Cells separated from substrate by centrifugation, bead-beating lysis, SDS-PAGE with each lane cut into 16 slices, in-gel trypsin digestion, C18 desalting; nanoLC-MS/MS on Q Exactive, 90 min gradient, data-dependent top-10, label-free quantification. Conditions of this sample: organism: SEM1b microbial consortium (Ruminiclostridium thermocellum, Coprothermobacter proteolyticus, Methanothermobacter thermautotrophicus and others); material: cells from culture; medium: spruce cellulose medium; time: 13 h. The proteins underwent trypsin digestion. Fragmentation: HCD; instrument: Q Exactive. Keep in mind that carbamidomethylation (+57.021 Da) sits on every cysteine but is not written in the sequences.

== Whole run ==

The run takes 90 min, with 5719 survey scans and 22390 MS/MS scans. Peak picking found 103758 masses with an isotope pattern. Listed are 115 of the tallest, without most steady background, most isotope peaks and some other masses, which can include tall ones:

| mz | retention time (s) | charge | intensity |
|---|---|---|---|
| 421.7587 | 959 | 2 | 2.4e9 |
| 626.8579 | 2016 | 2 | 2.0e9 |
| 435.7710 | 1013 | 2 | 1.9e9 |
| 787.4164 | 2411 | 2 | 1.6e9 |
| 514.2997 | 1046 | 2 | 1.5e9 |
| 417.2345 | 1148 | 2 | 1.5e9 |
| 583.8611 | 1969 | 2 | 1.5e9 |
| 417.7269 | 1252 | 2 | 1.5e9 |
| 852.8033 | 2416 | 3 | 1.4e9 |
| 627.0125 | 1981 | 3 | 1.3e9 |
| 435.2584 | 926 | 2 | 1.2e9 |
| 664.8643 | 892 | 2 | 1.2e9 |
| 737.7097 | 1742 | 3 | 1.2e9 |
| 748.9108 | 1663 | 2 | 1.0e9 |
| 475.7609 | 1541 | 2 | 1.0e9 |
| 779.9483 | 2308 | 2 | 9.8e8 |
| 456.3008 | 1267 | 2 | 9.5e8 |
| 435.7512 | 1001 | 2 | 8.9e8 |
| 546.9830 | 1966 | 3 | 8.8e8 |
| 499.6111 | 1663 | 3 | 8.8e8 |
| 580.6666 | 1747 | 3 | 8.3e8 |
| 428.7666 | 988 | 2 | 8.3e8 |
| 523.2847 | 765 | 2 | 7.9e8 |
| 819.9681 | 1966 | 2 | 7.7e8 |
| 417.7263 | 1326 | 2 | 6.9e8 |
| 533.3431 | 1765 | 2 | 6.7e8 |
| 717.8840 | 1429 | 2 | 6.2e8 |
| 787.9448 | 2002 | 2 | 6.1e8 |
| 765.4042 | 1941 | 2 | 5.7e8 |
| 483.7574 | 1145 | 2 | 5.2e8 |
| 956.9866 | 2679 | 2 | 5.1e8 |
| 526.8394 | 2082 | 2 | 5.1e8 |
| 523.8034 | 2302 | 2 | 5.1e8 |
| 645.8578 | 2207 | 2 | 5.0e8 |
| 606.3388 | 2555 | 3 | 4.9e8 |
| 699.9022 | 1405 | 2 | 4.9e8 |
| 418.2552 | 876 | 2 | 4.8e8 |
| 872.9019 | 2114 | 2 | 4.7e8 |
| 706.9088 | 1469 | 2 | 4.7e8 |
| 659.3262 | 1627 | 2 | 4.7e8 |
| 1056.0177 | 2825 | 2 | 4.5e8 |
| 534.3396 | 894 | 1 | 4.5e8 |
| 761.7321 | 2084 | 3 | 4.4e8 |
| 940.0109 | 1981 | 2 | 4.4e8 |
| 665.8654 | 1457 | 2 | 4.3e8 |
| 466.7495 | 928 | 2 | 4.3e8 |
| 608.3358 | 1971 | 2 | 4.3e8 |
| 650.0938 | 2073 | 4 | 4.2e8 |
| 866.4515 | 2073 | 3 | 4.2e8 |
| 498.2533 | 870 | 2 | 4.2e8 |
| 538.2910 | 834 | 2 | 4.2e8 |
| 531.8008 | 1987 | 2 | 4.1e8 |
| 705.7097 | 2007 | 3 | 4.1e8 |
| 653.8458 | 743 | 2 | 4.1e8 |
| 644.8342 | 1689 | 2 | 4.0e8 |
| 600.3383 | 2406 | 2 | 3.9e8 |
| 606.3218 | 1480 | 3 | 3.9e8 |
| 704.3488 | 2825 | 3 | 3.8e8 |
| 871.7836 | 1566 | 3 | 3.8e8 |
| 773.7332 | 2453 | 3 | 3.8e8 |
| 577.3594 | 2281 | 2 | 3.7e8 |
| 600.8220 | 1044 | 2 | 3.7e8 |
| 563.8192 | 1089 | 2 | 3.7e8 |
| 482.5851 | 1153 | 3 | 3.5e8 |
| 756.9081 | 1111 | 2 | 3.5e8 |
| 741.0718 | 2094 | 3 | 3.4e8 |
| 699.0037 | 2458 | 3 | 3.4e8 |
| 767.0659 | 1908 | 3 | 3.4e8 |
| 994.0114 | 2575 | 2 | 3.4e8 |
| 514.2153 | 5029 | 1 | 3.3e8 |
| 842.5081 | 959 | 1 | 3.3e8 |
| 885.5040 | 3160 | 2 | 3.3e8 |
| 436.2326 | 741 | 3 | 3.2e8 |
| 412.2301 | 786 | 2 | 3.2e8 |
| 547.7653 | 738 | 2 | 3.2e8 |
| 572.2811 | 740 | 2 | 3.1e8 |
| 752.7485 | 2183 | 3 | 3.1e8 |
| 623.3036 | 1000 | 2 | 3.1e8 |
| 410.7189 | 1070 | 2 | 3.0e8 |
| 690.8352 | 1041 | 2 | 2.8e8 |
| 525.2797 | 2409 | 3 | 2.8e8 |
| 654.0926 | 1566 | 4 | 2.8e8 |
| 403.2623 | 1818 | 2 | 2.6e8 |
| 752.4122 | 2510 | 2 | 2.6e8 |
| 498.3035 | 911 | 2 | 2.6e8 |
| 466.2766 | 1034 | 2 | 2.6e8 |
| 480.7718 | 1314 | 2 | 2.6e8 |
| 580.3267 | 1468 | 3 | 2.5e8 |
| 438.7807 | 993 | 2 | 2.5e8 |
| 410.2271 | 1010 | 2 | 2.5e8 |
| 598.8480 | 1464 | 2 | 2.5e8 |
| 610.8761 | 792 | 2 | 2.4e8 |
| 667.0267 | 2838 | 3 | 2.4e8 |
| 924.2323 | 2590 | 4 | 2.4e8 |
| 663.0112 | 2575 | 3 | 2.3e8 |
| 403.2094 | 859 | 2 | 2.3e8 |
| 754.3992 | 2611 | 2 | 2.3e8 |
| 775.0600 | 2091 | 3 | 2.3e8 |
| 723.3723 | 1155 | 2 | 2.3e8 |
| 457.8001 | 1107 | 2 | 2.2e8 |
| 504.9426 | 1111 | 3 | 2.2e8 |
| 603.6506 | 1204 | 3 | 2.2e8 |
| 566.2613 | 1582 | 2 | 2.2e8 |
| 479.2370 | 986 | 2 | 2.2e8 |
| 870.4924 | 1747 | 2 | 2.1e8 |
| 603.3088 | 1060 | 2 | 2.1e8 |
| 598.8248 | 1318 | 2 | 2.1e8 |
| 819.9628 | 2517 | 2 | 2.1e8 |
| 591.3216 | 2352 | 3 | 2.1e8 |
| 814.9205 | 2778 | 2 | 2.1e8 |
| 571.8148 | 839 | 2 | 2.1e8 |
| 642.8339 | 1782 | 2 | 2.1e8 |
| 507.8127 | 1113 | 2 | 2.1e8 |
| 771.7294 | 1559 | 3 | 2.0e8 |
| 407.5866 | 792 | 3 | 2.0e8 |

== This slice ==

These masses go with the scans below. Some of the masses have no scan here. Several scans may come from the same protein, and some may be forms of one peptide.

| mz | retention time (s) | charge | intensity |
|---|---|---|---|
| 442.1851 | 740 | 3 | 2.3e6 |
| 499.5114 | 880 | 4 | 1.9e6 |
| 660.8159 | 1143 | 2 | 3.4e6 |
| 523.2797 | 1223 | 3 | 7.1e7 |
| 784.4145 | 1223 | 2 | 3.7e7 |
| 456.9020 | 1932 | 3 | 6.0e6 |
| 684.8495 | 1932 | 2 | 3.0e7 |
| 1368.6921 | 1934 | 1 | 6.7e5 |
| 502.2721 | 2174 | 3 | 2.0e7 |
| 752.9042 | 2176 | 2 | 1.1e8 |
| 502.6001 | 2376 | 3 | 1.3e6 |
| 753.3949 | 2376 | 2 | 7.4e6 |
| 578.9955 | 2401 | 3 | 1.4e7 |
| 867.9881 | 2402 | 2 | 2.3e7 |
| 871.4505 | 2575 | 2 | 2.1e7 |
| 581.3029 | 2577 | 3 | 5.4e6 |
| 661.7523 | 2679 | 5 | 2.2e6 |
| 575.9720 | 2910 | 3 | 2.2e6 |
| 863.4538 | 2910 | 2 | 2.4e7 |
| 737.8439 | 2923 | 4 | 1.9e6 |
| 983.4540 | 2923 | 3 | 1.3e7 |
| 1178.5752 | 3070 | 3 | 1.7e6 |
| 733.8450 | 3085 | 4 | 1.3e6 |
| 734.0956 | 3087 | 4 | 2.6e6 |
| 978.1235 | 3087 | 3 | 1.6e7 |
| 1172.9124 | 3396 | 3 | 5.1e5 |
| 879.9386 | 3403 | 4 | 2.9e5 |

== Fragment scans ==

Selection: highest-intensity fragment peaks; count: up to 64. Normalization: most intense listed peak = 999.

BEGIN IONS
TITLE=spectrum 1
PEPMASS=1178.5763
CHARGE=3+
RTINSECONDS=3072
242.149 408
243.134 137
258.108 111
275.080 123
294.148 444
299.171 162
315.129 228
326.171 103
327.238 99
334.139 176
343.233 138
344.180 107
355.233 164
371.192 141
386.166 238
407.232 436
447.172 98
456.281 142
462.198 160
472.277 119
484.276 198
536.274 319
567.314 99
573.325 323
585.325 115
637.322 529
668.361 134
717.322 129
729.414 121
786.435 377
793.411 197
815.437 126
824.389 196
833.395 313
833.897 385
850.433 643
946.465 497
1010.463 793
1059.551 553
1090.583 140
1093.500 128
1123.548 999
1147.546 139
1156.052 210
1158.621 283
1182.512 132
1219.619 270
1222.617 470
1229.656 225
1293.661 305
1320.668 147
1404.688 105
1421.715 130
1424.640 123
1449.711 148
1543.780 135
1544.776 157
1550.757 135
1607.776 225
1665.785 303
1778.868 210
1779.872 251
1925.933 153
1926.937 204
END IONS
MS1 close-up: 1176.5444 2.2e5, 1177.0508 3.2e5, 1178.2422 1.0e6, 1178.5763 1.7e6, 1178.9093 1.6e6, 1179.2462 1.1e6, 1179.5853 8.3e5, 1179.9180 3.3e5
Assignments:
242.149	b(3)
243.134	LE internal
258.108	EQ internal
275.080	CGG internal
294.148	y(2)
299.171	QAV internal
315.129	GEQ internal
326.171	LET-18 internal
327.238	a(4)
334.139	FGE internal
343.233	y(3)-64
344.180	LET internal
355.233	b(4)
386.166	GEQA internal
407.232	y(3)
447.172	TETD internal
456.281	a(5)
462.198	FGEQ internal
472.277	y(4)-64
484.276	b(5)
536.274	y(4)
567.314	b(6)-18
573.325	y(5)-64
585.325	b(6)
637.322	y(5)
668.361	b(7)-18
729.414	y(7)-64
786.435	y(8)-64
793.411	y(7)
824.389	b(15)-18^2
833.395	b(15)^2
833.897	b(15)^2+i
850.433	y(8)
946.465	y(9)-64
1010.463	y(9)
1059.551	y(10)-64
1090.583	b(10)
1123.548	y(10)
1147.546	b(21)-17^2
1156.052	b(21)^2
1158.621	y(11)-64
1219.619	b(11)
1222.617	y(11)
1229.656	y(12)-64
1293.661	y(12)
1320.668	b(12)
1404.688	y(13)-17
1421.715	y(13)
1449.711	b(13)
1543.780	y(15)-64
1544.776	y(15)-64+i
1550.757	b(14)
1607.776	y(15)
1665.785	b(15)
1778.868	b(16)
1779.872	b(16)+i
1925.933	b(17)
1926.937	b(17)+i
What it could be:
#1 AGILETTFKEETETDLFGEQAVLCGGVTELM[+15.9949]K as its M+1 isotope, secure

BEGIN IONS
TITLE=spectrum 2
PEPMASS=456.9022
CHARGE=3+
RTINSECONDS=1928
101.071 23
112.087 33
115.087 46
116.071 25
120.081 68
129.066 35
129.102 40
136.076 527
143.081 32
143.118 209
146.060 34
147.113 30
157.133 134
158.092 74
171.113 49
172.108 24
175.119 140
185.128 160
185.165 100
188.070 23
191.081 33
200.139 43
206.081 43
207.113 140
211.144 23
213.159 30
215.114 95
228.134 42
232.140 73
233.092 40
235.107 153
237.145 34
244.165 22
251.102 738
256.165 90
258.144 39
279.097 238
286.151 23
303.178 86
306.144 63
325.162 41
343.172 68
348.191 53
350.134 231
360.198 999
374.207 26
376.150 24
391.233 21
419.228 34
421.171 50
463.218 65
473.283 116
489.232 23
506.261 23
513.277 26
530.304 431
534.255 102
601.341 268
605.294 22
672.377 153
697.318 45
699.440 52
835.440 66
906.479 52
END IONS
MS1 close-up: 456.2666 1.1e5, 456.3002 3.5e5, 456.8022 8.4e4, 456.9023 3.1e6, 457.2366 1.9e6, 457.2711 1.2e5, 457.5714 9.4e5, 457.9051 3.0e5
Assignments:
101.071	AG-28 internal
112.087	imm R-17
115.087	AA-28 internal
129.066	AG internal
136.076	imm Y
143.081	AA internal
143.118	GI-28 internal
157.133	AL-28 internal
158.092	y(1)-17
171.113	GI internal
175.119	y(1)
185.128	AL internal
207.113	YA-28 internal
215.114	y(2)-17
228.134	GIG internal
232.140	y(2)
235.107	YA internal
237.145	y(5)^2
251.102	a(2)
256.165	ALA internal
279.097	b(2)
286.151	y(3)-17
303.178	y(3)
306.144	AYA internal
343.172	y(4)-17
348.191	YAL internal
350.134	b(3)
360.198	y(4)
419.228	YALA internal
463.218	b(4)
473.283	y(5)
506.261	a(5)
513.277	y(6)-17
530.304	y(6)
534.255	b(5)
601.341	y(7)
672.377	y(8)
697.318	b(6)
835.440	y(9)
906.479	y(10)
What it could be:
#1 DYALAYAAGIGAGR, secure

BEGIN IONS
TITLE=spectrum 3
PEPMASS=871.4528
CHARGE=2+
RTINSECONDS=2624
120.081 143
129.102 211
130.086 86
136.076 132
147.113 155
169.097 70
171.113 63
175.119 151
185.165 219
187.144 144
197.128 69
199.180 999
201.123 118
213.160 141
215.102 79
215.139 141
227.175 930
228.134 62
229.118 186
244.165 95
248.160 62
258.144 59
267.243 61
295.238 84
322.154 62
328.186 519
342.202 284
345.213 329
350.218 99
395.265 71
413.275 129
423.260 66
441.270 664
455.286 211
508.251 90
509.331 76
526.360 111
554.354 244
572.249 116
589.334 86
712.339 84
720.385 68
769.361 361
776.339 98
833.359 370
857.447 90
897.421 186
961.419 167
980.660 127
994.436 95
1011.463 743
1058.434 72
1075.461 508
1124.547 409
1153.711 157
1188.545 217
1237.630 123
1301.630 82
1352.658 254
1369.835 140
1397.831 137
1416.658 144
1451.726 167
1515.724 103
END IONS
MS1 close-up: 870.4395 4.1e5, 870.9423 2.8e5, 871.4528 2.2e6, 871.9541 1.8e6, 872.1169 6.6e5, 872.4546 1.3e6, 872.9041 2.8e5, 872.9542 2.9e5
Assignments:
120.081	imm F
136.076	imm Y
175.119	y(1)
185.165	IV-28 internal
199.180	a(2)
201.123	DL-28 internal
213.160	IV internal
215.102	VD internal
227.175	b(2)
228.134	IN internal
229.118	DL internal
322.154	y(2)
328.186	IVD internal
342.202	DLI internal
413.275	a(4)
423.260	b(4)-18
441.270	b(4)
508.251	y(4)-64
526.360	a(5)
554.354	b(5)
572.249	y(4)
712.339	y(6)-64
769.361	y(7)-64
776.339	y(6)
833.359	y(7)
897.421	y(8)-64
961.419	y(8)
1011.463	y(9)-64
1058.434	y(9)-17
1075.461	y(9)
1124.547	y(10)-64
1188.545	y(10)
1237.630	y(11)-64
1301.630	y(11)
1352.658	y(12)-64
1416.658	y(12)
1451.726	y(13)-64
1515.724	y(13)
What it could be:
#1 LIVDLINQGGFSYM[+15.9949]R, secure

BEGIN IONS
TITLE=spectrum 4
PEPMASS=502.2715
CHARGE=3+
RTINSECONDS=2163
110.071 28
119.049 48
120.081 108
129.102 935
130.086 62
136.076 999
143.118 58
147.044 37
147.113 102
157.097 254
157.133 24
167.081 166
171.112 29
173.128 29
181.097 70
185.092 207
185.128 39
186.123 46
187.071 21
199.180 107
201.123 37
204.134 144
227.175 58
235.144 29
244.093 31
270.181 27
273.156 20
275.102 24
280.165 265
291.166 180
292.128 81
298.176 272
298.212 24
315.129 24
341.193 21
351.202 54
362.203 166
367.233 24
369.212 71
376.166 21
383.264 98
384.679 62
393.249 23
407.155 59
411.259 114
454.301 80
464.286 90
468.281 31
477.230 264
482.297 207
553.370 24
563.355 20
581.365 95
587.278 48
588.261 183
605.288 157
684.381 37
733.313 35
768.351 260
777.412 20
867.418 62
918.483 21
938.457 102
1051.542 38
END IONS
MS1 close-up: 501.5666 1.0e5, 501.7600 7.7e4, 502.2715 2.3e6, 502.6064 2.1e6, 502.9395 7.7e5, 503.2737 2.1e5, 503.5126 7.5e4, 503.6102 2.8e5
Assignments:
129.102	a(2)
130.086	y(1)-17
136.076	imm Y
143.118	AV-28 internal
147.113	y(1)
157.097	b(2)
157.133	IA-28 internal
167.081	PS-18 internal
171.112	AV internal
173.128	SL-28 internal
185.092	PS internal
185.128	IA internal
186.123	y(2)-18
187.071	DA internal
199.180	LI-28 internal
201.123	SL internal
204.134	y(2)
227.175	LI internal
244.093	QD internal
273.156	y(3)-18
280.165	PSL-18 internal
291.166	y(3)
292.128	YQ internal
298.176	PSL internal
298.212	LIA internal
315.129	QDA internal
362.203	y(4)
376.166	y(7)-17^2
384.679	y(7)^2
407.155	YQD internal
411.259	PSLI internal
477.230	y(5)
482.297	PSLIA internal
581.365	PSLIAV internal
587.278	y(6)-18
588.261	y(6)-17
605.288	y(6)
768.351	y(7)
867.418	y(8)
938.457	y(9)
1051.542	y(10)
What it could be:
#1 GVPSLIAVYQDASGK, secure

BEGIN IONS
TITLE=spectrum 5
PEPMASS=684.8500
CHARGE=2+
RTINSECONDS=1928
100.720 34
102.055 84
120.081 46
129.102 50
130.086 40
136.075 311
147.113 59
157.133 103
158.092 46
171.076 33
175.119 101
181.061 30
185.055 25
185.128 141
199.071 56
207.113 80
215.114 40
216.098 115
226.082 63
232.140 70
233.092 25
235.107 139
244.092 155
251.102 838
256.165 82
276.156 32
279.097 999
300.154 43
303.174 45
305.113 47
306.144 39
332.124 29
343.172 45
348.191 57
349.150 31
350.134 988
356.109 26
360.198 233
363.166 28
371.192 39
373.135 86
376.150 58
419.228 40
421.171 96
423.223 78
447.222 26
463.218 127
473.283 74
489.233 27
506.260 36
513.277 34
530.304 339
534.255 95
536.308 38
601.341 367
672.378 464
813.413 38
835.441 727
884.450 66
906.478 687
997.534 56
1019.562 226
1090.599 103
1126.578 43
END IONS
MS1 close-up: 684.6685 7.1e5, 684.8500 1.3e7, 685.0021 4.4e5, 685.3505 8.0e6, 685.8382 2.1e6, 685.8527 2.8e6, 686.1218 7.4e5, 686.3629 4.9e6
The same neutral mass as scan 2, at another charge and at about the same time. Recurring here: that scan's y(3), y(4), y(5), y(6), y(7), y(8), y(9) and y(10).
Assignments:
136.075	imm Y
157.133	AL-28 internal
158.092	y(1)-17
175.119	y(1)
185.128	AL internal
207.113	YA-28 internal
215.114	y(2)-17
232.140	y(2)
235.107	YA internal
251.102	a(2)
256.165	ALA internal
279.097	b(2)
303.174	y(3)
306.144	AYA internal
332.124	b(3)-18
343.172	y(4)-17
348.191	YAL internal
350.134	b(3)
360.198	y(4)
363.166	YAAG internal
419.228	YALA internal
463.218	b(4)
473.283	y(5)
506.260	a(5)
513.277	y(6)-17
530.304	y(6)
534.255	b(5)
601.341	y(7)
672.378	y(8)
835.441	y(9)
906.478	y(10)
1019.562	y(11)
1090.599	y(12)
What it could be:
#1 DYALAYAAGIGAGR, secure
Probable second peptide in the scan: NEELANYLFEK [z=2] - y(1) 147.113, b(2) 244.092, y(2) 276.156, b(3) 373.135, y(3) 423.223, y(4) 536.308, y(6) 813.413, y(7) 884.450, y(8) 997.534, y(9) 1126.578

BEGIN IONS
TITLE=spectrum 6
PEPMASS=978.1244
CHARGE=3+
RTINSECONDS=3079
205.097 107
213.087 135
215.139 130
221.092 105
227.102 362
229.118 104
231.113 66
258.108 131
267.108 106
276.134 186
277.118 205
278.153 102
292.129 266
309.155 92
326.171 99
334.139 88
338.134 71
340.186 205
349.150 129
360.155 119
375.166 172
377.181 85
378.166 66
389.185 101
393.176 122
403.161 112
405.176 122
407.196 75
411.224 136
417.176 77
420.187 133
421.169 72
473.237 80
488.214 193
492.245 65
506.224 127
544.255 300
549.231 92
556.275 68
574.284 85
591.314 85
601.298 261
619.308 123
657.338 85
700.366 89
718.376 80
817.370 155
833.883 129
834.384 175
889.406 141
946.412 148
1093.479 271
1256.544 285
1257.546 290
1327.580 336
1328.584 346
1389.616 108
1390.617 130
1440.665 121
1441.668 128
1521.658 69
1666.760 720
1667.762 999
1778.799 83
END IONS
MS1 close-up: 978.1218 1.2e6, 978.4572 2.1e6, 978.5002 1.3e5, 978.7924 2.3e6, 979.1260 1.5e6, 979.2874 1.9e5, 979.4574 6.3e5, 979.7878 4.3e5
Assignments:
258.108	EAG internal
276.134	b(3)
278.153	y(2)
292.129	AGY internal
334.139	GFE internal
340.186	PEI internal
349.150	GYQ internal
360.155	FET-18 internal
377.181	a(4)
378.166	FET internal
389.185	y(3)-18
403.161	ECI internal
405.176	b(4)
407.196	y(3)
411.224	PEIA internal
420.187	AGYQ internal
421.169	EAGY internal
488.214	b(5)-18
506.224	b(5)
544.255	y(4)
574.284	PEIAY internal
591.314	a(6)
601.298	b(6)-18
619.308	b(6)
657.338	y(5)
700.366	b(7)-18
718.376	b(7)
817.370	y(6)
833.883	y(13)^2
834.384	y(13)^2+i
889.406	y(14)-17^2
946.412	y(7)
1093.479	y(8)
1256.544	y(9)
1257.546	y(9)+i
1327.580	y(10)
1328.584	y(10)+i
1440.665	y(11)
1441.668	y(11)+i
1666.760	y(13)
1667.762	y(13)+i
What it could be:
#1 AGFETLVEAGYQPEIAYFECIHEMK, secure

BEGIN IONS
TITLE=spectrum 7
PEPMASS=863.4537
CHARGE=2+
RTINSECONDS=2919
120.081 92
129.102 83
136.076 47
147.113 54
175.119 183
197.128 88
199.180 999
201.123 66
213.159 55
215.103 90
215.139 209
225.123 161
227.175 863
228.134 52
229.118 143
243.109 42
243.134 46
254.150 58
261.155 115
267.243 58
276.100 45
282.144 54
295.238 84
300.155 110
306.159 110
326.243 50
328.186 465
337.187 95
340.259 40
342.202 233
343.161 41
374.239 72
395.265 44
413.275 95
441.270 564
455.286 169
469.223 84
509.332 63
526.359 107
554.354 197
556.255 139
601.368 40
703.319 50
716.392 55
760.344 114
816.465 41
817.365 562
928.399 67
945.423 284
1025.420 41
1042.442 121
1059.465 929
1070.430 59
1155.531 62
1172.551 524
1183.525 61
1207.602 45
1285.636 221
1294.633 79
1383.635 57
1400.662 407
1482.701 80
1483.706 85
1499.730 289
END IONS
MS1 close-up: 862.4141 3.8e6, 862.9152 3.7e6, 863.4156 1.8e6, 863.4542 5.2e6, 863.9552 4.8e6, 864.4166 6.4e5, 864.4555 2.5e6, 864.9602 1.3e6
Against scan 3, the neutral mass is about 16.00 Da lighter. The peaks in common include that scan's b(2), b(4), b(5) and y(1). Shifted by that mass: that scan's y(2) to 306.159, y(4) to 556.255, y(6) to 760.344, y(7) to 817.365, y(8) to 945.423.
Assignments:
120.081	imm F
136.076	imm Y
175.119	y(1)
199.180	a(2)
201.123	DL-28 internal
213.159	IV internal
215.103	VD internal
227.175	b(2)
228.134	IN internal
229.118	DL internal
243.109	NQ internal
306.159	y(2)
326.243	b(3)
328.186	IVD internal
342.202	DLI internal
413.275	a(4)
441.270	b(4)
469.223	y(3)
526.359	a(5)
554.354	b(5)
556.255	y(4)
703.319	y(5)
760.344	y(6)
817.365	y(7)
928.399	y(8)-17
945.423	y(8)
1042.442	y(9)-17
1059.465	y(9)
1155.531	y(10)-17
1172.551	y(10)
1285.636	y(11)
1383.635	y(12)-17
1400.662	y(12)
1482.701	y(13)-17
1483.706	y(13)-17+i
1499.730	y(13)
What it could be:
#1 LIVDLINQGGFSYMR, secure

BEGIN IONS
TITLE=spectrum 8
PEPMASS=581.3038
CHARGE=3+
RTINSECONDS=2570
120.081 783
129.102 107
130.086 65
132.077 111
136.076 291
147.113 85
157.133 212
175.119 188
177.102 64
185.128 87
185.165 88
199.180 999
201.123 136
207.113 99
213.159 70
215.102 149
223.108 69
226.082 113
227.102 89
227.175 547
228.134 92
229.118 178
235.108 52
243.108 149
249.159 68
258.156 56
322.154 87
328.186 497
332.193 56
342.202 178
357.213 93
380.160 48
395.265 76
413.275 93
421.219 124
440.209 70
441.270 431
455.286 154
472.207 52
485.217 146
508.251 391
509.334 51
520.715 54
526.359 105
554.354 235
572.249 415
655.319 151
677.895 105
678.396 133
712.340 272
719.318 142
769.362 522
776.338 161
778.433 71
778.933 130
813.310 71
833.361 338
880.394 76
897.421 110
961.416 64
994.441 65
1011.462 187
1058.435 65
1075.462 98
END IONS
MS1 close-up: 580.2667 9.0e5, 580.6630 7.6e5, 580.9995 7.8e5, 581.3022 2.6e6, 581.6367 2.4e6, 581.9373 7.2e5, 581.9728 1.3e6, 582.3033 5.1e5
The same neutral mass as scan 3, in a different charge state. Recurring here: that scan's b(5), y(1), y(2), y(4), y(6), y(7), y(8) and y(9).
Assignments:
120.081	imm F
136.076	imm Y
175.119	y(1)
185.165	IV-28 internal
199.180	a(2)
201.123	DL-28 internal
207.113	FS-28 internal
213.159	IV internal
215.102	VD internal
227.175	b(2)
228.134	IN internal
229.118	DL internal
235.108	FS internal
243.108	NQ internal
258.156	y(2)-64
322.154	y(2)
328.186	IVD internal
342.202	DLI internal
380.160	y(6)-17^2
413.275	a(4)
421.219	y(3)-64
441.270	b(4)
472.207	y(8)-18^2
485.217	y(3)
508.251	y(4)-64
526.359	a(5)
554.354	b(5)
572.249	y(4)
655.319	y(5)-64
712.340	y(6)-64
719.318	y(5)
769.362	y(7)-64
776.338	y(6)
833.361	y(7)
897.421	y(8)-64
961.416	y(8)
1011.462	y(9)-64
1058.435	y(9)-17
1075.462	y(9)
What it could be:
#1 LIVDLINQGGFSYM[+15.9949]R, secure

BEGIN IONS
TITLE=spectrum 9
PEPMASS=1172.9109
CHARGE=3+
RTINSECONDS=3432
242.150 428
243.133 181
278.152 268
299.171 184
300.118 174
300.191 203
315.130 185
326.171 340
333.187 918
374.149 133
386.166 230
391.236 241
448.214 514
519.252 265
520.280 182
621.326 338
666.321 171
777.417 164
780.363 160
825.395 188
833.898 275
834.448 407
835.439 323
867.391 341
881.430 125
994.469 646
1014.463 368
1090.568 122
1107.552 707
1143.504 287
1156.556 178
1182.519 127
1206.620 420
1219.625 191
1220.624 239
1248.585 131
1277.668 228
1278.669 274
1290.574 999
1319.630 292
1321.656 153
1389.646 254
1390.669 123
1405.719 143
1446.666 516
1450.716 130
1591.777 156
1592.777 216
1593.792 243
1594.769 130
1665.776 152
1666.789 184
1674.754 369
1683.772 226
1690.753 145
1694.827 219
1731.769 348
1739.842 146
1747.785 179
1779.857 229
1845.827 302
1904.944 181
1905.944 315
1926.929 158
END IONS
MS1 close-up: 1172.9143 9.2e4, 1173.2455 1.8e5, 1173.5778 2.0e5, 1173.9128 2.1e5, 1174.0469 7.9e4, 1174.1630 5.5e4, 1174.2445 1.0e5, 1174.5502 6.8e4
Assignments:
242.150	b(3)
278.152	y(2)
299.171	QAV internal
315.130	GEQ internal
374.149	CGGV internal
386.166	GEQA internal
391.236	y(3)
520.280	y(4)
621.326	y(5)
777.417	y(7)
881.430	b(16)-17^2
994.469	y(9)
1090.568	b(10)
1107.552	y(10)
1206.620	y(11)
1219.625	b(11)
1220.624	b(11)+i
1277.668	y(12)
1278.669	y(12)+i
1405.719	y(13)
1591.777	y(15)
1592.777	y(15)+i
1593.792	y(15)+2i
1665.776	b(15)
1666.789	b(15)+i
1694.827	y(30)^2
What it could be:
#1 AGILETTFKEETETDLFGEQAVLCGGVTELMK, secure

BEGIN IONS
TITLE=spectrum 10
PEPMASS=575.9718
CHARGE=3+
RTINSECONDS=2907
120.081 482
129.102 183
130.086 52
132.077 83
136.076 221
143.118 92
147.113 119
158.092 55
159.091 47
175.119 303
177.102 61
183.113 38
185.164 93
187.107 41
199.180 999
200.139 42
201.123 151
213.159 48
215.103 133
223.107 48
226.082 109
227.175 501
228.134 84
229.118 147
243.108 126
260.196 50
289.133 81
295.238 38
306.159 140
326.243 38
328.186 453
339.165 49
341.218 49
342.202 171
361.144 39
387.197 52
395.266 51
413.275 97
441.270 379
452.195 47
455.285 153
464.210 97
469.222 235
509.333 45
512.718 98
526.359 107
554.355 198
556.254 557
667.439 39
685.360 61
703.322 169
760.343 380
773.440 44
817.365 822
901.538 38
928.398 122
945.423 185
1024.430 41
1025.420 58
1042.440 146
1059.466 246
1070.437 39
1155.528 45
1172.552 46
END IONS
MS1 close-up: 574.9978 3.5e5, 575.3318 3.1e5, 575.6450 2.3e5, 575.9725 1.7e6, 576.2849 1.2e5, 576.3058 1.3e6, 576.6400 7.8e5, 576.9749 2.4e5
The same neutral mass as scan 7, at another charge and at about the same time. Shared peaks include that scan's y(3), y(4), y(5), y(6), y(7), y(8), y(9) and y(10).
Assignments:
120.081	imm F
136.076	imm Y
158.092	y(1)-17
175.119	y(1)
185.164	IV-28 internal
187.107	VD-28 internal
199.180	a(2)
200.139	IN-28 internal
201.123	DL-28 internal
213.159	IV internal
215.103	VD internal
227.175	b(2)
228.134	IN internal
229.118	DL internal
243.108	NQ internal
289.133	y(2)-17
306.159	y(2)
326.243	b(3)
328.186	IVD internal
341.218	LIN internal
342.202	DLI internal
413.275	a(4)
441.270	b(4)
452.195	y(3)-17
464.210	y(8)-18^2
469.222	y(3)
526.359	a(5)
554.355	b(5)
556.254	y(4)
667.439	b(6)
703.322	y(5)
760.343	y(6)
817.365	y(7)
928.398	y(8)-17
945.423	y(8)
1042.440	y(9)-17
1059.466	y(9)
1155.528	y(10)-17
1172.552	y(10)
What it could be:
#1 LIVDLINQGGFSYMR, secure

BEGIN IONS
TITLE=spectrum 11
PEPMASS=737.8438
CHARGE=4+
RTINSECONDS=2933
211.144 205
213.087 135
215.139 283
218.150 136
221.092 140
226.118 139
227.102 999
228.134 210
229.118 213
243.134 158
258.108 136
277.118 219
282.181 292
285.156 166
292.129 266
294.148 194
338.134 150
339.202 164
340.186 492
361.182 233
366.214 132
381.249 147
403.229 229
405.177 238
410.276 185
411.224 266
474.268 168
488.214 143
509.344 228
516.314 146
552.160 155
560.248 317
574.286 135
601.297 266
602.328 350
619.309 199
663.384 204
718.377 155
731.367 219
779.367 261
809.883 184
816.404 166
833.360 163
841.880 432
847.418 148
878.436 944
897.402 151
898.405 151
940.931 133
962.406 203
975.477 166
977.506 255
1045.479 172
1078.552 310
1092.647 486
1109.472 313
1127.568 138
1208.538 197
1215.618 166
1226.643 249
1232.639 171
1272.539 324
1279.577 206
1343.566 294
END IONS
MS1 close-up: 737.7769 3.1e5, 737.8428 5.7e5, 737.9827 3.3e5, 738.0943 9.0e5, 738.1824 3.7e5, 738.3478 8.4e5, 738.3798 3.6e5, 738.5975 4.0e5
Against scan 6, this peptide measures about 15.99 Da heavier. Shared peaks include that scan's b(4), b(6) and b(7). Moved by the same mass: that scan's y(2) to 294.148, y(4) to 560.248, y(6) to 833.360, y(7) to 962.406, y(8) to 1109.472.
Assignments:
258.108	EAG internal
277.118	y(2)-17
292.129	AGY internal
294.148	y(2)
340.186	PEI internal
405.177	b(4)
411.224	PEIA internal
488.214	b(5)-18
560.248	y(4)
574.286	PEIAY internal
601.297	b(6)-18
619.309	b(6)
718.377	b(7)
809.883	y(13)-64^2
833.360	y(6)
841.880	y(13)^2
847.418	b(8)
897.402	y(14)-17^2
898.405	y(7)-64
962.406	y(7)
975.477	b(10)
1045.479	y(8)-64
1109.472	y(8)
1208.538	y(9)-64
1272.539	y(9)
1279.577	y(10)-64
1343.566	y(10)
What it could be:
#1 AGFETLVEAGYQPEIAYFECIHEM[+15.9949]K, secure

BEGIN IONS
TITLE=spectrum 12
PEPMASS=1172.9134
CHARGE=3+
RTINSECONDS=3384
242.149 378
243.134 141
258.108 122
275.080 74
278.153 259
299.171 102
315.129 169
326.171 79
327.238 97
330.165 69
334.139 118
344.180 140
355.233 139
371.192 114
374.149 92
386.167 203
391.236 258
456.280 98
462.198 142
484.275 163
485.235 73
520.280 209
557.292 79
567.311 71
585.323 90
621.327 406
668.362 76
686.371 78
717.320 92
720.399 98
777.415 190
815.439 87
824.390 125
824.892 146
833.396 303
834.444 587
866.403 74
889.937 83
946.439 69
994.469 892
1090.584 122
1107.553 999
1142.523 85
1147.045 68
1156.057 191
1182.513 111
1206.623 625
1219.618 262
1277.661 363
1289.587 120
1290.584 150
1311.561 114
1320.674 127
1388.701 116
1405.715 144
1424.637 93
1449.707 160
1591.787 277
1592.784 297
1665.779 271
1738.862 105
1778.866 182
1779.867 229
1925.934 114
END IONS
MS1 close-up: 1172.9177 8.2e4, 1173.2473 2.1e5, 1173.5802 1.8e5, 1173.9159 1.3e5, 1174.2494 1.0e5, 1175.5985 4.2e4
Same precursor as scan 9. The peaks in common include scan 9's y(5), y(7), y(9), y(10), y(11), y(12), y(13) and y(15).
Assignments:
242.149	b(3)
243.134	LE internal
258.108	EQ internal
275.080	CGG internal
278.153	y(2)
299.171	QAV internal
315.129	GEQ internal
326.171	LET-18 internal
327.238	a(4)
330.165	TDL internal
334.139	FGE internal
344.180	LET internal
355.233	b(4)
374.149	CGGV internal
386.167	GEQA internal
391.236	y(3)
456.280	a(5)
462.198	FGEQ internal
484.275	b(5)
520.280	y(4)
567.311	b(6)-18
585.323	b(6)
621.327	y(5)
668.362	b(7)-18
686.371	b(7)
720.399	y(6)
777.415	y(7)
824.390	b(15)-18^2
824.892	b(15)-18^2+i
833.396	b(15)^2
834.444	y(8)
889.937	b(16)^2
994.469	y(9)
1090.584	b(10)
1107.553	y(10)
1147.045	b(21)-18^2
1156.057	b(21)^2
1206.623	y(11)
1219.618	b(11)
1277.661	y(12)
1320.674	b(12)
1388.701	y(13)-17
1405.715	y(13)
1449.707	b(13)
1591.787	y(15)
1592.784	y(15)+i
1665.779	b(15)
1738.862	y(16)
1778.866	b(16)
1779.867	b(16)+i
1925.934	b(17)
What it could be:
#1 AGILETTFKEETETDLFGEQAVLCGGVTELMK, secure

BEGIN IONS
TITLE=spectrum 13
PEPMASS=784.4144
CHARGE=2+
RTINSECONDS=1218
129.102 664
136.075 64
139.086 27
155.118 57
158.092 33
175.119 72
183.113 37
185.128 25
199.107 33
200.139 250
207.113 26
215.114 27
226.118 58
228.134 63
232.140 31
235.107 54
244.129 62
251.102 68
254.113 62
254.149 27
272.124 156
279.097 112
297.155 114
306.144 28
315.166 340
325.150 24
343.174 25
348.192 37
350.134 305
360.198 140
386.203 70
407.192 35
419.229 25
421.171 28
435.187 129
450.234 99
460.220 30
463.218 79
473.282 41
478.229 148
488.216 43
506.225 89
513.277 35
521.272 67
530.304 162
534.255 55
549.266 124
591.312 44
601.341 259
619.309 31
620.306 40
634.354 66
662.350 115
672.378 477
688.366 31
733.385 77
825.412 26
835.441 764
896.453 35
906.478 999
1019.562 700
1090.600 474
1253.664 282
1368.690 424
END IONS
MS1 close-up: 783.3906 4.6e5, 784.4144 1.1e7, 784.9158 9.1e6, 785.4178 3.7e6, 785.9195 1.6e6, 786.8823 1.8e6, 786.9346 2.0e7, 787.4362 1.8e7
Relative to scan 5, the neutral mass is about 199.13 Da heavier. Recurring here: scan 5's y(5), y(6), y(7), y(8), y(9), y(10), y(11) and y(12). Moved by the same mass: that scan's b(2) to 478.229 (b(4) here), b(3) to 549.266 (b(5) here), b(4) to 662.350 (b(6) here), b(5) to 733.385 (b(7) here).
Assignments:
136.075	imm Y
158.092	y(1)-17
175.119	y(1)
183.113	b(2)-17
185.128	AL internal
200.139	b(2)
207.113	YA-28 internal
215.114	y(2)-17
228.134	GIG internal
232.140	y(2)
235.107	YA internal
244.129	KD internal
251.102	DY-28 internal
279.097	DY internal
297.155	b(3)-18
306.144	AYA internal
315.166	b(3)
343.174	y(4)-17
348.192	YAL internal
350.134	DYA internal
360.198	y(4)
407.192	KDY internal
419.229	YALA internal
450.234	a(4)
460.220	b(4)-18
463.218	DYAL internal
473.282	y(5)
478.229	b(4)
513.277	y(6)-17
521.272	a(5)
530.304	y(6)
549.266	b(5)
601.341	y(7)
634.354	a(6)
662.350	b(6)
672.378	y(8)
733.385	b(7)
835.441	y(9)
896.453	b(8)
906.478	y(10)
1019.562	y(11)
1090.600	y(12)
1253.664	y(13)
1368.690	y(14)
What it could be:
#1 AKDYALAYAAGIGAGR, secure

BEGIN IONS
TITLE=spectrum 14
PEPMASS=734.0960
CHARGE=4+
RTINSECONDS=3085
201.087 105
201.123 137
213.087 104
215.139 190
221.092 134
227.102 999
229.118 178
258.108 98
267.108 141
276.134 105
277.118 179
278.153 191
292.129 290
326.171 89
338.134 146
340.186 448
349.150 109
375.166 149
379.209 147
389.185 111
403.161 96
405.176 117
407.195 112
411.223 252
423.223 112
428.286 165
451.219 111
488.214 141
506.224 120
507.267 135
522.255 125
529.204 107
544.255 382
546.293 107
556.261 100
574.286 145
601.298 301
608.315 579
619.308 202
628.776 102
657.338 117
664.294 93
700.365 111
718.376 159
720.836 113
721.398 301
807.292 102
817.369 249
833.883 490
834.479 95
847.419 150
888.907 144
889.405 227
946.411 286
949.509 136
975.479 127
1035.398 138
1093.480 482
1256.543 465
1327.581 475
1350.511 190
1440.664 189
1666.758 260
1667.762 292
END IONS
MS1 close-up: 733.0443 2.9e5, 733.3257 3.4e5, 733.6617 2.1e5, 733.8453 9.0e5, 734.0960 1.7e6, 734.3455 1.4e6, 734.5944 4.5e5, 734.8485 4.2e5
Assignments:
201.087	EA internal
201.123	VE-28 internal
215.139	TL internal
221.092	GY internal
227.102	PE internal
229.118	VE internal
258.108	EAG internal
267.108	HE internal
276.134	b(3)
277.118	FE internal
278.153	y(2)
292.129	YQ internal
340.186	PEI internal
349.150	GYQ internal
389.185	y(3)-18
403.161	ECI internal
405.176	b(4)
407.195	y(3)
411.223	PEIA internal
488.214	b(5)-18
506.224	b(5)
544.255	y(4)
556.261	y(13)^3
574.286	PEIAY internal
601.298	b(6)-18
619.308	b(6)
628.776	y(9)^2
657.338	y(5)
664.294	y(10)^2
700.365	b(7)-18
718.376	b(7)
720.836	y(11)^2
817.369	y(6)
833.883	y(13)^2
847.419	b(8)
888.907	y(14)-18^2
889.405	y(14)-17^2
946.411	y(7)
975.479	b(10)
1093.480	y(8)
1256.543	y(9)
1327.581	y(10)
1440.664	y(11)
1666.758	y(13)
1667.762	y(13)+i
What it could be:
#1 AGFETLVEAGYQPEIAYFECIHEMK as its M+1 isotope, secure

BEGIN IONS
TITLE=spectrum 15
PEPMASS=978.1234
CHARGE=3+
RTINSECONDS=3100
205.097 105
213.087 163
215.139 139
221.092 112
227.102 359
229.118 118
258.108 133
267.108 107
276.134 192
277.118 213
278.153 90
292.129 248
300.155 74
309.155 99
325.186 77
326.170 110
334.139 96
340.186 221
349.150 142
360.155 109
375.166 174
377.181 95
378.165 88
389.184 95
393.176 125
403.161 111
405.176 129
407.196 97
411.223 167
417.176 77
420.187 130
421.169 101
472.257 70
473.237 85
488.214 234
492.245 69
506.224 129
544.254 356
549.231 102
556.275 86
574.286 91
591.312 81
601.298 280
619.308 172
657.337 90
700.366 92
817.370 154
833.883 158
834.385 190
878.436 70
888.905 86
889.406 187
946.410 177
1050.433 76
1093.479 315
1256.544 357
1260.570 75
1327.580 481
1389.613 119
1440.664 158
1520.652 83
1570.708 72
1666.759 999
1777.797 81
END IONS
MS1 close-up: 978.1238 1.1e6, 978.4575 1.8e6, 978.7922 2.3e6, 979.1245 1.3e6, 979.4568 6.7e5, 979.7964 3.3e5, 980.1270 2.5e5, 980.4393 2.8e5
The same precursor as scan 6 and at about the same time. The peaks in common include scan 6's y(6), y(7), y(8), y(9), y(10), y(11), y(13) and y(13)^2.
Assignments:
205.097	GF internal
215.139	TL internal
221.092	GY internal
227.102	PE internal
229.118	VE internal
258.108	EAG internal
267.108	HE internal
276.134	b(3)
277.118	FE internal
278.153	y(2)
292.129	YQ internal
300.155	VEA internal
334.139	GFE internal
340.186	PEI internal
349.150	GYQ internal
360.155	FET-18 internal
377.181	a(4)
378.165	FET internal
389.184	y(3)-18
403.161	ECI internal
405.176	b(4)
407.196	y(3)
411.223	PEIA internal
420.187	AGYQ internal
421.169	EAGY internal
488.214	b(5)-18
506.224	b(5)
544.254	y(4)
574.286	PEIAY internal
591.312	a(6)
601.298	b(6)-18
619.308	b(6)
657.337	y(5)
700.366	b(7)-18
817.370	y(6)
833.883	y(13)^2
834.385	y(13)^2+i
888.905	y(14)-18^2
889.406	y(14)-17^2
946.410	y(7)
1093.479	y(8)
1256.544	y(9)
1327.580	y(10)
1440.664	y(11)
1666.759	y(13)
1777.797	y(14)-17
What it could be:
#1 AGFETLVEAGYQPEIAYFECIHEMK, secure

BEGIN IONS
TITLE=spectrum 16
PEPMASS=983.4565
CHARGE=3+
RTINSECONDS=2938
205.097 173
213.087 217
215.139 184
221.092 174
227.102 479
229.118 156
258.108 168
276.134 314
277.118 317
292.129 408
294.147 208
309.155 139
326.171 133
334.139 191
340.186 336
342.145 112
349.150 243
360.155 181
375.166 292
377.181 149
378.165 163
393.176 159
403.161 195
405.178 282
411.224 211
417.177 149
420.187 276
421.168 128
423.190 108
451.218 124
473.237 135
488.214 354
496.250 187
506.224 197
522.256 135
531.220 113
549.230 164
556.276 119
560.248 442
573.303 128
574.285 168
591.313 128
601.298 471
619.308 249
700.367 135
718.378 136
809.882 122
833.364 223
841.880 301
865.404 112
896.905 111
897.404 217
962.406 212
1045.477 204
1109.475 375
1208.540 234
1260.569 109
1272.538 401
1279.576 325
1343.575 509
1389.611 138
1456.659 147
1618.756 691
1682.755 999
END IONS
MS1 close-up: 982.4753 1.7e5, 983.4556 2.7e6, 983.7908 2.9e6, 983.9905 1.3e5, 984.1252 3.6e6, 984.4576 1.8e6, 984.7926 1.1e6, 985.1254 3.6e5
Same neutral mass as scan 11, in a different charge state and at about the same time. The peaks in common include that scan's y(2), y(4), y(6), y(7), y(8), y(9), y(10) and y(13)^2.
Assignments:
205.097	GF internal
215.139	TL internal
221.092	GY internal
227.102	PE internal
229.118	VE internal
258.108	EAG internal
276.134	b(3)
277.118	y(2)-17
292.129	YQ internal
294.147	y(2)
334.139	GFE internal
340.186	PEI internal
349.150	GYQ internal
360.155	FET-18 internal
377.181	a(4)
378.165	FET internal
405.178	b(4)
411.224	PEIA internal
420.187	AGYQ internal
421.168	EAGY internal
423.190	y(3)
488.214	b(5)-18
496.250	y(4)-64
506.224	b(5)
560.248	y(4)
574.285	PEIAY internal
591.313	a(6)
601.298	b(6)-18
619.308	b(6)
700.367	b(7)-18
718.378	b(7)
809.882	y(13)-64^2
833.364	y(6)
841.880	y(13)^2
896.905	y(14)-18^2
897.404	y(14)-17^2
962.406	y(7)
1045.477	y(8)-64
1109.475	y(8)
1208.540	y(9)-64
1272.538	y(9)
1279.576	y(10)-64
1343.575	y(10)
1456.659	y(11)
1618.756	y(13)-64
1682.755	y(13)
What it could be:
#1 AGFETLVEAGYQPEIAYFECIHEM[+15.9949]K, secure

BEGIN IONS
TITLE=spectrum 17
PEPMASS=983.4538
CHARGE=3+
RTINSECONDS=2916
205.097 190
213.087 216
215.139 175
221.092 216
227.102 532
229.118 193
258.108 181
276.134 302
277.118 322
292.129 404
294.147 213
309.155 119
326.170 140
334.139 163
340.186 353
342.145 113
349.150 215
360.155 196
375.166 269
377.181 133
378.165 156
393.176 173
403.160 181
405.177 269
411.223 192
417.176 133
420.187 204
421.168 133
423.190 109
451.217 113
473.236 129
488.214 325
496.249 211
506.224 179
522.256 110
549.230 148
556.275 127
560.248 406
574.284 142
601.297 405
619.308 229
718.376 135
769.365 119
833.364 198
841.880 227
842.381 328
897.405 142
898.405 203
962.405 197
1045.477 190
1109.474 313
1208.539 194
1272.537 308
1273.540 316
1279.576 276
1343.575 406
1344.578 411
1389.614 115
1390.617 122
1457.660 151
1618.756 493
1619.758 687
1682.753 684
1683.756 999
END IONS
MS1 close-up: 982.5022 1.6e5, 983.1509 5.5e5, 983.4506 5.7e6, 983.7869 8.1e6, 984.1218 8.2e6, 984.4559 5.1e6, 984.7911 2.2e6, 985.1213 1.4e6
The same neutral mass as scan 11, at another charge and at about the same time. Recurring here: that scan's y(2), y(4), y(6), y(7), y(8), y(9), y(10) and y(13)^2.
Assignments:
258.108	EAG internal
276.134	b(3)
277.118	y(2)-17
292.129	AGY internal
294.147	y(2)
334.139	GFE internal
340.186	PEI internal
349.150	GYQ internal
360.155	FET-18 internal
377.181	a(4)
378.165	FET internal
405.177	b(4)
411.223	PEIA internal
420.187	AGYQ internal
421.168	EAGY internal
423.190	y(3)
488.214	b(5)-18
496.249	y(4)-64
506.224	b(5)
560.248	y(4)
574.284	PEIAY internal
601.297	b(6)-18
619.308	b(6)
718.376	b(7)
769.365	y(6)-64
833.364	y(6)
841.880	y(13)^2
842.381	y(13)^2+i
898.405	y(7)-64
962.405	y(7)
1045.477	y(8)-64
1109.474	y(8)
1208.539	y(9)-64
1272.537	y(9)
1273.540	y(9)+i
1279.576	y(10)-64
1343.575	y(10)
1344.578	y(10)+i
1618.756	y(13)-64
1619.758	y(13)-64+i
1682.753	y(13)
1683.756	y(13)+i
What it could be:
#1 AGFETLVEAGYQPEIAYFECIHEM[+15.9949]K, secure

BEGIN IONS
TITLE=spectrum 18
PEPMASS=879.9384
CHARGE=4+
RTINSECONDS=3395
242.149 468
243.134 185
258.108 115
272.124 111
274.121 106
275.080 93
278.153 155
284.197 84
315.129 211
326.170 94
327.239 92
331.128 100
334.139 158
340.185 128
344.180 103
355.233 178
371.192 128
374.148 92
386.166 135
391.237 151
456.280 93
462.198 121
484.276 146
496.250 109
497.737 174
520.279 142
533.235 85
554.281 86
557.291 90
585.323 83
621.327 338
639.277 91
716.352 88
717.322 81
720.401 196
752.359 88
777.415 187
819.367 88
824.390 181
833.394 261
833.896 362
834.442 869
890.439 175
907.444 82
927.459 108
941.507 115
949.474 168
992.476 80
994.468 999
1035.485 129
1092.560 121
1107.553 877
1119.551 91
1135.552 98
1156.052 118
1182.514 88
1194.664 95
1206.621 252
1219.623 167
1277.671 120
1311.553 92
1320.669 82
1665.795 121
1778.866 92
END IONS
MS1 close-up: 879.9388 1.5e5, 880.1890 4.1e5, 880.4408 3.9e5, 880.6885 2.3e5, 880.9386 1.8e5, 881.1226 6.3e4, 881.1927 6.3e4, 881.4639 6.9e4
Same neutral mass as scan 12, at another charge and at about the same time. Shared peaks include scan 12's y(4), y(5), y(6), y(7), y(8), y(9), y(10) and y(11).
Assignments:
242.149	b(3)
243.134	LE internal
258.108	EQ internal
274.121	LC internal
275.080	CGG internal
278.153	y(2)
284.197	GIL internal
315.129	GEQ internal
326.170	LET-18 internal
327.239	a(4)
334.139	FGE internal
344.180	LET internal
355.233	b(4)
374.148	CGGV internal
386.166	GEQA internal
391.237	y(3)
456.280	a(5)
462.198	FGEQ internal
484.276	b(5)
497.737	y(9)^2
520.279	y(4)
554.281	y(10)^2
585.323	b(6)
621.327	y(5)
716.352	b(13)-18^2
720.401	y(6)
777.415	y(7)
824.390	b(15)-18^2
833.394	b(15)^2
833.896	b(15)^2+i
834.442	y(8)
994.468	y(9)
1107.553	y(10)
1156.052	b(21)^2
1206.621	y(11)
1219.623	b(11)
1320.669	b(12)
1665.795	b(15)
1778.866	b(16)
What it could be:
#1 AGILETTFKEETETDLFGEQAVLCGGVTELMK, secure

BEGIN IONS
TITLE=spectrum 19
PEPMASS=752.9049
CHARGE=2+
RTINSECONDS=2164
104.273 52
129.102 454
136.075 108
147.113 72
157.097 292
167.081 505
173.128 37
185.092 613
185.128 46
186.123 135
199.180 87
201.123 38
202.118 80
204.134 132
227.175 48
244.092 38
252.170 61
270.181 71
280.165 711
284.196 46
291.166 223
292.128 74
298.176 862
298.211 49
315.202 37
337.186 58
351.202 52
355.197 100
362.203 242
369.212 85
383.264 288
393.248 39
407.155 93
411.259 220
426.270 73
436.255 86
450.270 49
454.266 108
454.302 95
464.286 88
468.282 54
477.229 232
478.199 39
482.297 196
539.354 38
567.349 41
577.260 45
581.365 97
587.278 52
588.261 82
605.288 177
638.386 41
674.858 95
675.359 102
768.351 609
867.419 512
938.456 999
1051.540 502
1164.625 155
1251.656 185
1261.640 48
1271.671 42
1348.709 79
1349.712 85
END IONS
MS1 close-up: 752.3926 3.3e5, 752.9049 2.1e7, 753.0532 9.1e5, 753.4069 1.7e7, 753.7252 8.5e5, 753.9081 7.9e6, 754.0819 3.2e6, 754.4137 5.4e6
The same neutral mass as scan 4, in a different charge state and at about the same time. The peaks in common include that scan's y(3), y(4), y(5), y(6), y(7), y(8), y(9) and y(10).
Assignments:
129.102	a(2)
136.075	imm Y
147.113	y(1)
157.097	b(2)
167.081	PS-18 internal
173.128	SL-28 internal
185.092	PS internal
185.128	IA internal
186.123	y(2)-18
199.180	LI-28 internal
201.123	SL internal
204.134	y(2)
227.175	LI internal
244.092	QD internal
280.165	PSL-18 internal
284.196	IAV internal
291.166	y(3)
292.128	YQ internal
298.176	PSL internal
298.211	LIA internal
362.203	y(4)
407.155	YQD internal
411.259	PSLI internal
426.270	a(5)
436.255	b(5)-18
454.266	b(5)
477.229	y(5)
482.297	PSLIA internal
539.354	a(6)
567.349	b(6)
581.365	PSLIAV internal
587.278	y(6)-18
588.261	y(6)-17
605.288	y(6)
638.386	b(7)
674.858	y(13)^2
675.359	y(13)^2+i
768.351	y(7)
867.419	y(8)
938.456	y(9)
1051.540	y(10)
1164.625	y(11)
1251.656	y(12)
1348.709	y(13)
1349.712	y(13)+i
What it could be:
#1 GVPSLIAVYQDASGK, secure

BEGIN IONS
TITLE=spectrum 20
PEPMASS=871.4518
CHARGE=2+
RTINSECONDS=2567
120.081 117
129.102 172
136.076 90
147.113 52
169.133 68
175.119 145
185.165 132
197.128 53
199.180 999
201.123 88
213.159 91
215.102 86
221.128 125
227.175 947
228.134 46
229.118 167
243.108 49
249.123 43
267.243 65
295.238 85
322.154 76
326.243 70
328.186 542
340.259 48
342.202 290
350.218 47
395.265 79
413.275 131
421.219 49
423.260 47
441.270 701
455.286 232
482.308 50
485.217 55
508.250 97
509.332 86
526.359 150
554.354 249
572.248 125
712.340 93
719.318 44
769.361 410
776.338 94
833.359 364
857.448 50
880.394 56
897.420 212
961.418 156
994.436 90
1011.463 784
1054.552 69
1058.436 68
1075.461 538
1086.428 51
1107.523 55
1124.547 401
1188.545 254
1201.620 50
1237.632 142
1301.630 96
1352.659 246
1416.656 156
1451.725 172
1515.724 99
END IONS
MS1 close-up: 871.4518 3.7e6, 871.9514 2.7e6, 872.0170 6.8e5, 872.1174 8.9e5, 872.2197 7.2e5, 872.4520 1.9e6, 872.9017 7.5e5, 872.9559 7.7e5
Same neutral mass as scan 8, in a different charge state and at about the same time. Shared peaks include scan 8's y(2), y(3), y(4), y(5), y(6), y(7), y(8) and y(9).
Assignments:
120.081	imm F
136.076	imm Y
175.119	y(1)
185.165	IV-28 internal
199.180	a(2)
201.123	DL-28 internal
213.159	IV internal
215.102	VD internal
227.175	b(2)
228.134	IN internal
229.118	DL internal
243.108	NQ internal
322.154	y(2)
326.243	b(3)
328.186	IVD internal
342.202	DLI internal
413.275	a(4)
421.219	y(3)-64
423.260	b(4)-18
441.270	b(4)
485.217	y(3)
508.250	y(4)-64
526.359	a(5)
554.354	b(5)
572.248	y(4)
712.340	y(6)-64
719.318	y(5)
769.361	y(7)-64
776.338	y(6)
833.359	y(7)
897.420	y(8)-64
961.418	y(8)
1011.463	y(9)-64
1058.436	y(9)-17
1075.461	y(9)
1124.547	y(10)-64
1188.545	y(10)
1237.632	y(11)-64
1301.630	y(11)
1352.659	y(12)-64
1416.656	y(12)
1451.725	y(13)-64
1515.724	y(13)
What it could be:
#1 LIVDLINQGGFSYM[+15.9949]R, secure

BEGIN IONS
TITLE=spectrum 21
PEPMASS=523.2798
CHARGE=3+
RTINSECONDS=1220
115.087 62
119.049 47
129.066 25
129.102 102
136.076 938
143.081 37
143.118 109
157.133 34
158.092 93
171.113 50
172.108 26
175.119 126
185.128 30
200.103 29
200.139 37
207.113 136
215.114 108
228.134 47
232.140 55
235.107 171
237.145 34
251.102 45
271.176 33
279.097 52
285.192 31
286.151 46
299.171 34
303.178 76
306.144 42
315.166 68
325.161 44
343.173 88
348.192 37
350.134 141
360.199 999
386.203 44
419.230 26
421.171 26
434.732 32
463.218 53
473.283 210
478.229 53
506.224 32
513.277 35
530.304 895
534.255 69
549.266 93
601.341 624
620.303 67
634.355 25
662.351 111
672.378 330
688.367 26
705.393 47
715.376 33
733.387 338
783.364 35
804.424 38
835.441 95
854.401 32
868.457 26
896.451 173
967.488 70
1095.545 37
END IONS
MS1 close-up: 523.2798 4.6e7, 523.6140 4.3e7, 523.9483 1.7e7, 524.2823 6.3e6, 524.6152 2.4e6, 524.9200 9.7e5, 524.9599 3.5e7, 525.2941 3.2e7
The same neutral mass as scan 13, in a different charge state and at about the same time. The peaks in common include that scan's y(1), y(2), y(4), y(5), y(6), y(7), y(8) and y(9).
Assignments:
115.087	AA-28 internal
129.066	AG internal
136.076	imm Y
143.081	AA internal
143.118	GI-28 internal
157.133	AL-28 internal
158.092	y(1)-17
171.113	GI internal
175.119	y(1)
185.128	AL internal
200.103	AAG internal
200.139	b(2)
207.113	YA-28 internal
215.114	y(2)-17
228.134	GIG internal
232.140	y(2)
235.107	YA internal
237.145	y(5)^2
251.102	DY-28 internal
279.097	DY internal
286.151	y(3)-17
299.171	AGIG internal
303.178	y(3)
306.144	AYA internal
315.166	b(3)
343.173	y(4)-17
348.192	YAL internal
350.134	DYA internal
360.199	y(4)
419.230	YALA internal
463.218	DYAL internal
473.283	y(5)
478.229	b(4)
513.277	y(6)-17
530.304	y(6)
549.266	b(5)
601.341	y(7)
634.355	a(6)
662.351	b(6)
672.378	y(8)
705.393	a(7)
715.376	b(7)-18
733.387	b(7)
835.441	y(9)
868.457	a(8)
896.451	b(8)
967.488	b(9)
1095.545	b(11)
What it could be:
#1 AKDYALAYAAGIGAGR, secure

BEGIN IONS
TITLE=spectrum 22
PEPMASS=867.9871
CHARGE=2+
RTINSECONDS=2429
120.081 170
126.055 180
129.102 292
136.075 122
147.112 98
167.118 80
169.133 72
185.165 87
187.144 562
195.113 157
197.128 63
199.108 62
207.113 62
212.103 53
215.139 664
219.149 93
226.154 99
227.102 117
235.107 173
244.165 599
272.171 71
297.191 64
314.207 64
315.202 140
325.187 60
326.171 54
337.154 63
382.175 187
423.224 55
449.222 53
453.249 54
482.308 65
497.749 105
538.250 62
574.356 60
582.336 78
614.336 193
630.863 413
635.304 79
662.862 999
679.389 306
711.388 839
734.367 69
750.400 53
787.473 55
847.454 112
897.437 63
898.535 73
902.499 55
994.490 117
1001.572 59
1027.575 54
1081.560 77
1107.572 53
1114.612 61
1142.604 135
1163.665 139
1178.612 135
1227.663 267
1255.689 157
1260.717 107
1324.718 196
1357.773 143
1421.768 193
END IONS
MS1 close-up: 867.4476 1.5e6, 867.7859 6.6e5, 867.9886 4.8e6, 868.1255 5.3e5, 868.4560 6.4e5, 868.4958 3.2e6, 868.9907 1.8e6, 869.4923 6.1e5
Assignments:
129.102	y(1)-18
147.112	y(1)
167.118	PP-28 internal
187.144	a(2)
195.113	PP internal
197.128	b(2)-18
199.108	PE-28 internal
215.139	b(2)
226.154	y(2)-18
227.102	PE internal
244.165	y(2)
297.191	y(3)-18
314.207	b(3)
315.202	y(3)
326.171	PEV internal
423.224	PPEV internal
538.250	PPEVD internal
582.336	y(11)-64^2
614.336	y(11)^2
630.863	y(12)-64^2
635.304	PPPEVD internal
662.862	y(12)^2
679.389	y(13)-64^2
711.388	y(13)^2
787.473	y(7)
902.499	y(8)
1001.572	y(9)
1163.665	y(11)-64
1227.663	y(11)
1260.717	y(12)-64
1324.718	y(12)
1357.773	y(13)-64
1421.768	y(13)
What it could be:
#1 TIVPPPEVDVIM[+15.9949]IAPK, secure

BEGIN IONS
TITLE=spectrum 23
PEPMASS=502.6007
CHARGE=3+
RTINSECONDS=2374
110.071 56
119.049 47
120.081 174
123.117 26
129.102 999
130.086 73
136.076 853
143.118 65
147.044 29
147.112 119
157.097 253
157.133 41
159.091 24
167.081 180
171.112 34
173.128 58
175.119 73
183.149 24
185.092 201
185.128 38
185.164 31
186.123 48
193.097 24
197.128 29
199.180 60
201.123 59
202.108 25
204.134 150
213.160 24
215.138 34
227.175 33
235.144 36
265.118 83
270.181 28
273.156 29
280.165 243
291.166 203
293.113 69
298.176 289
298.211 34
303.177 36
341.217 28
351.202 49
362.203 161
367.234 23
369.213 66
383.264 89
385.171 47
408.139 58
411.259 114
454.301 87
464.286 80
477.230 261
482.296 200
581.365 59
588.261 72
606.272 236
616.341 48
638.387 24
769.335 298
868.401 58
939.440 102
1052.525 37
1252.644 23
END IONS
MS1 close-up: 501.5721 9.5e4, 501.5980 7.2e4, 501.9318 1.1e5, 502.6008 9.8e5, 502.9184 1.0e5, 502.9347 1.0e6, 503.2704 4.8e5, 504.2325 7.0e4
Against scan 19, this peptide measures about 0.99 Da heavier. The peaks in common include that scan's b(2), b(7), y(1), y(2), y(3), y(4) and y(5). Shifted by that mass: scan 19's y(6) to 606.272, y(7) to 769.335, y(8) to 868.401, y(9) to 939.440, y(10) to 1052.525.
Assignments:
129.102	a(2)
130.086	y(1)-17
136.076	imm Y
143.118	AV-28 internal
147.112	y(1)
157.097	b(2)
157.133	IA-28 internal
167.081	PS-18 internal
171.112	AV internal
173.128	SL-28 internal
185.092	PS internal
185.128	IA internal
186.123	y(2)-18
197.128	VP internal
199.180	LI-28 internal
201.123	SL internal
204.134	y(2)
227.175	LI internal
265.118	YQ[+0.9840]-28 internal
273.156	y(3)-18
280.165	PSL-18 internal
291.166	y(3)
293.113	YQ[+0.9840] internal
298.176	PSL internal
298.211	LIA internal
362.203	y(4)
385.171	y(7)^2
408.139	YQ[+0.9840]D internal
411.259	PSLI internal
477.230	y(5)
482.296	PSLIA internal
581.365	PSLIAV internal
588.261	y(6)-18
606.272	y(6)
638.387	b(7)
769.335	y(7)
868.401	y(8)
939.440	y(9)
1052.525	y(10)
1252.644	y(12)
What it could be:
#1 GVPSLIAVYQ[+0.9840]DASGK, secure

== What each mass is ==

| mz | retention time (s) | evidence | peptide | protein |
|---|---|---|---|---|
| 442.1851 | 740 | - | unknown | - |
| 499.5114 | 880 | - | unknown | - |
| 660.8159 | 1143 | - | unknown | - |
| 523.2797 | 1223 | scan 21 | AKDYALAYAAGIGAGR | ilvC |
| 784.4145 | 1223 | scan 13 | AKDYALAYAAGIGAGR | ilvC |
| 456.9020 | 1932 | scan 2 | DYALAYAAGIGAGR | ilvC |
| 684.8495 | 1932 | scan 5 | DYALAYAAGIGAGR | ilvC |
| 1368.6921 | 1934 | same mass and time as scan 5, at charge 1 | DYALAYAAGIGAGR | ilvC |
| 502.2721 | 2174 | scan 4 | GVPSLIAVYQDASGK | ilvC |
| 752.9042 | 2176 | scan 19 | GVPSLIAVYQDASGK | ilvC |
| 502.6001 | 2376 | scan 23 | GVPSLIAVYQ[+0.9840]DASGK | ilvC |
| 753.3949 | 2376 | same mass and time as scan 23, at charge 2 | GVPSLIAVYQ[+0.9840]DASGK | ilvC |
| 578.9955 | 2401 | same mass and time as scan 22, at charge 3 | TIVPPPEVDVIM[+15.9949]IAPK | ilvC |
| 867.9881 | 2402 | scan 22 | TIVPPPEVDVIM[+15.9949]IAPK | ilvC |
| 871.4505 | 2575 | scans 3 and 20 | LIVDLINQGGFSYM[+15.9949]R | ilvC |
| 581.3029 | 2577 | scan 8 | LIVDLINQGGFSYM[+15.9949]R | ilvC |
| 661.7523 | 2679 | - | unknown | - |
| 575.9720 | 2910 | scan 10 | LIVDLINQGGFSYMR | ilvC |
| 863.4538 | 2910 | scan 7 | LIVDLINQGGFSYMR | ilvC |
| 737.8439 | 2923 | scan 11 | AGFETLVEAGYQPEIAYFECIHEM[+15.9949]K | ilvC |
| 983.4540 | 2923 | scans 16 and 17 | AGFETLVEAGYQPEIAYFECIHEM[+15.9949]K | ilvC |
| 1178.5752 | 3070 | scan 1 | AGILETTFKEETETDLFGEQAVLCGGVTELM[+15.9949]K as its M+1 isotope | ilvC |
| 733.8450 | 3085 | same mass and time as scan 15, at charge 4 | AGFETLVEAGYQPEIAYFECIHEMK | ilvC |
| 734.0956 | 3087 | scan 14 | AGFETLVEAGYQPEIAYFECIHEMK as its M+1 isotope | ilvC |
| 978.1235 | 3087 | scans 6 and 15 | AGFETLVEAGYQPEIAYFECIHEMK | ilvC |
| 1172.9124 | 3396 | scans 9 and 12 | AGILETTFKEETETDLFGEQAVLCGGVTELMK | ilvC |
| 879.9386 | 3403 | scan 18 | AGILETTFKEETETDLFGEQAVLCGGVTELMK | ilvC |

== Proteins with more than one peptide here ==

- Scans 1, 2, 3, 4, 5, 6, 7, 8, 9, 10, 11, 12, 13, 14, 15, 16, 17, 18, 19, 20, 21, 22 and 23: 7 peptides of Ketol-acid reductoisomerase (NADP(+)) (ilvC, A3DIE1, Acetivibrio thermocellus). These scans cover residues 116-131 and 146-248 of its 331 residues.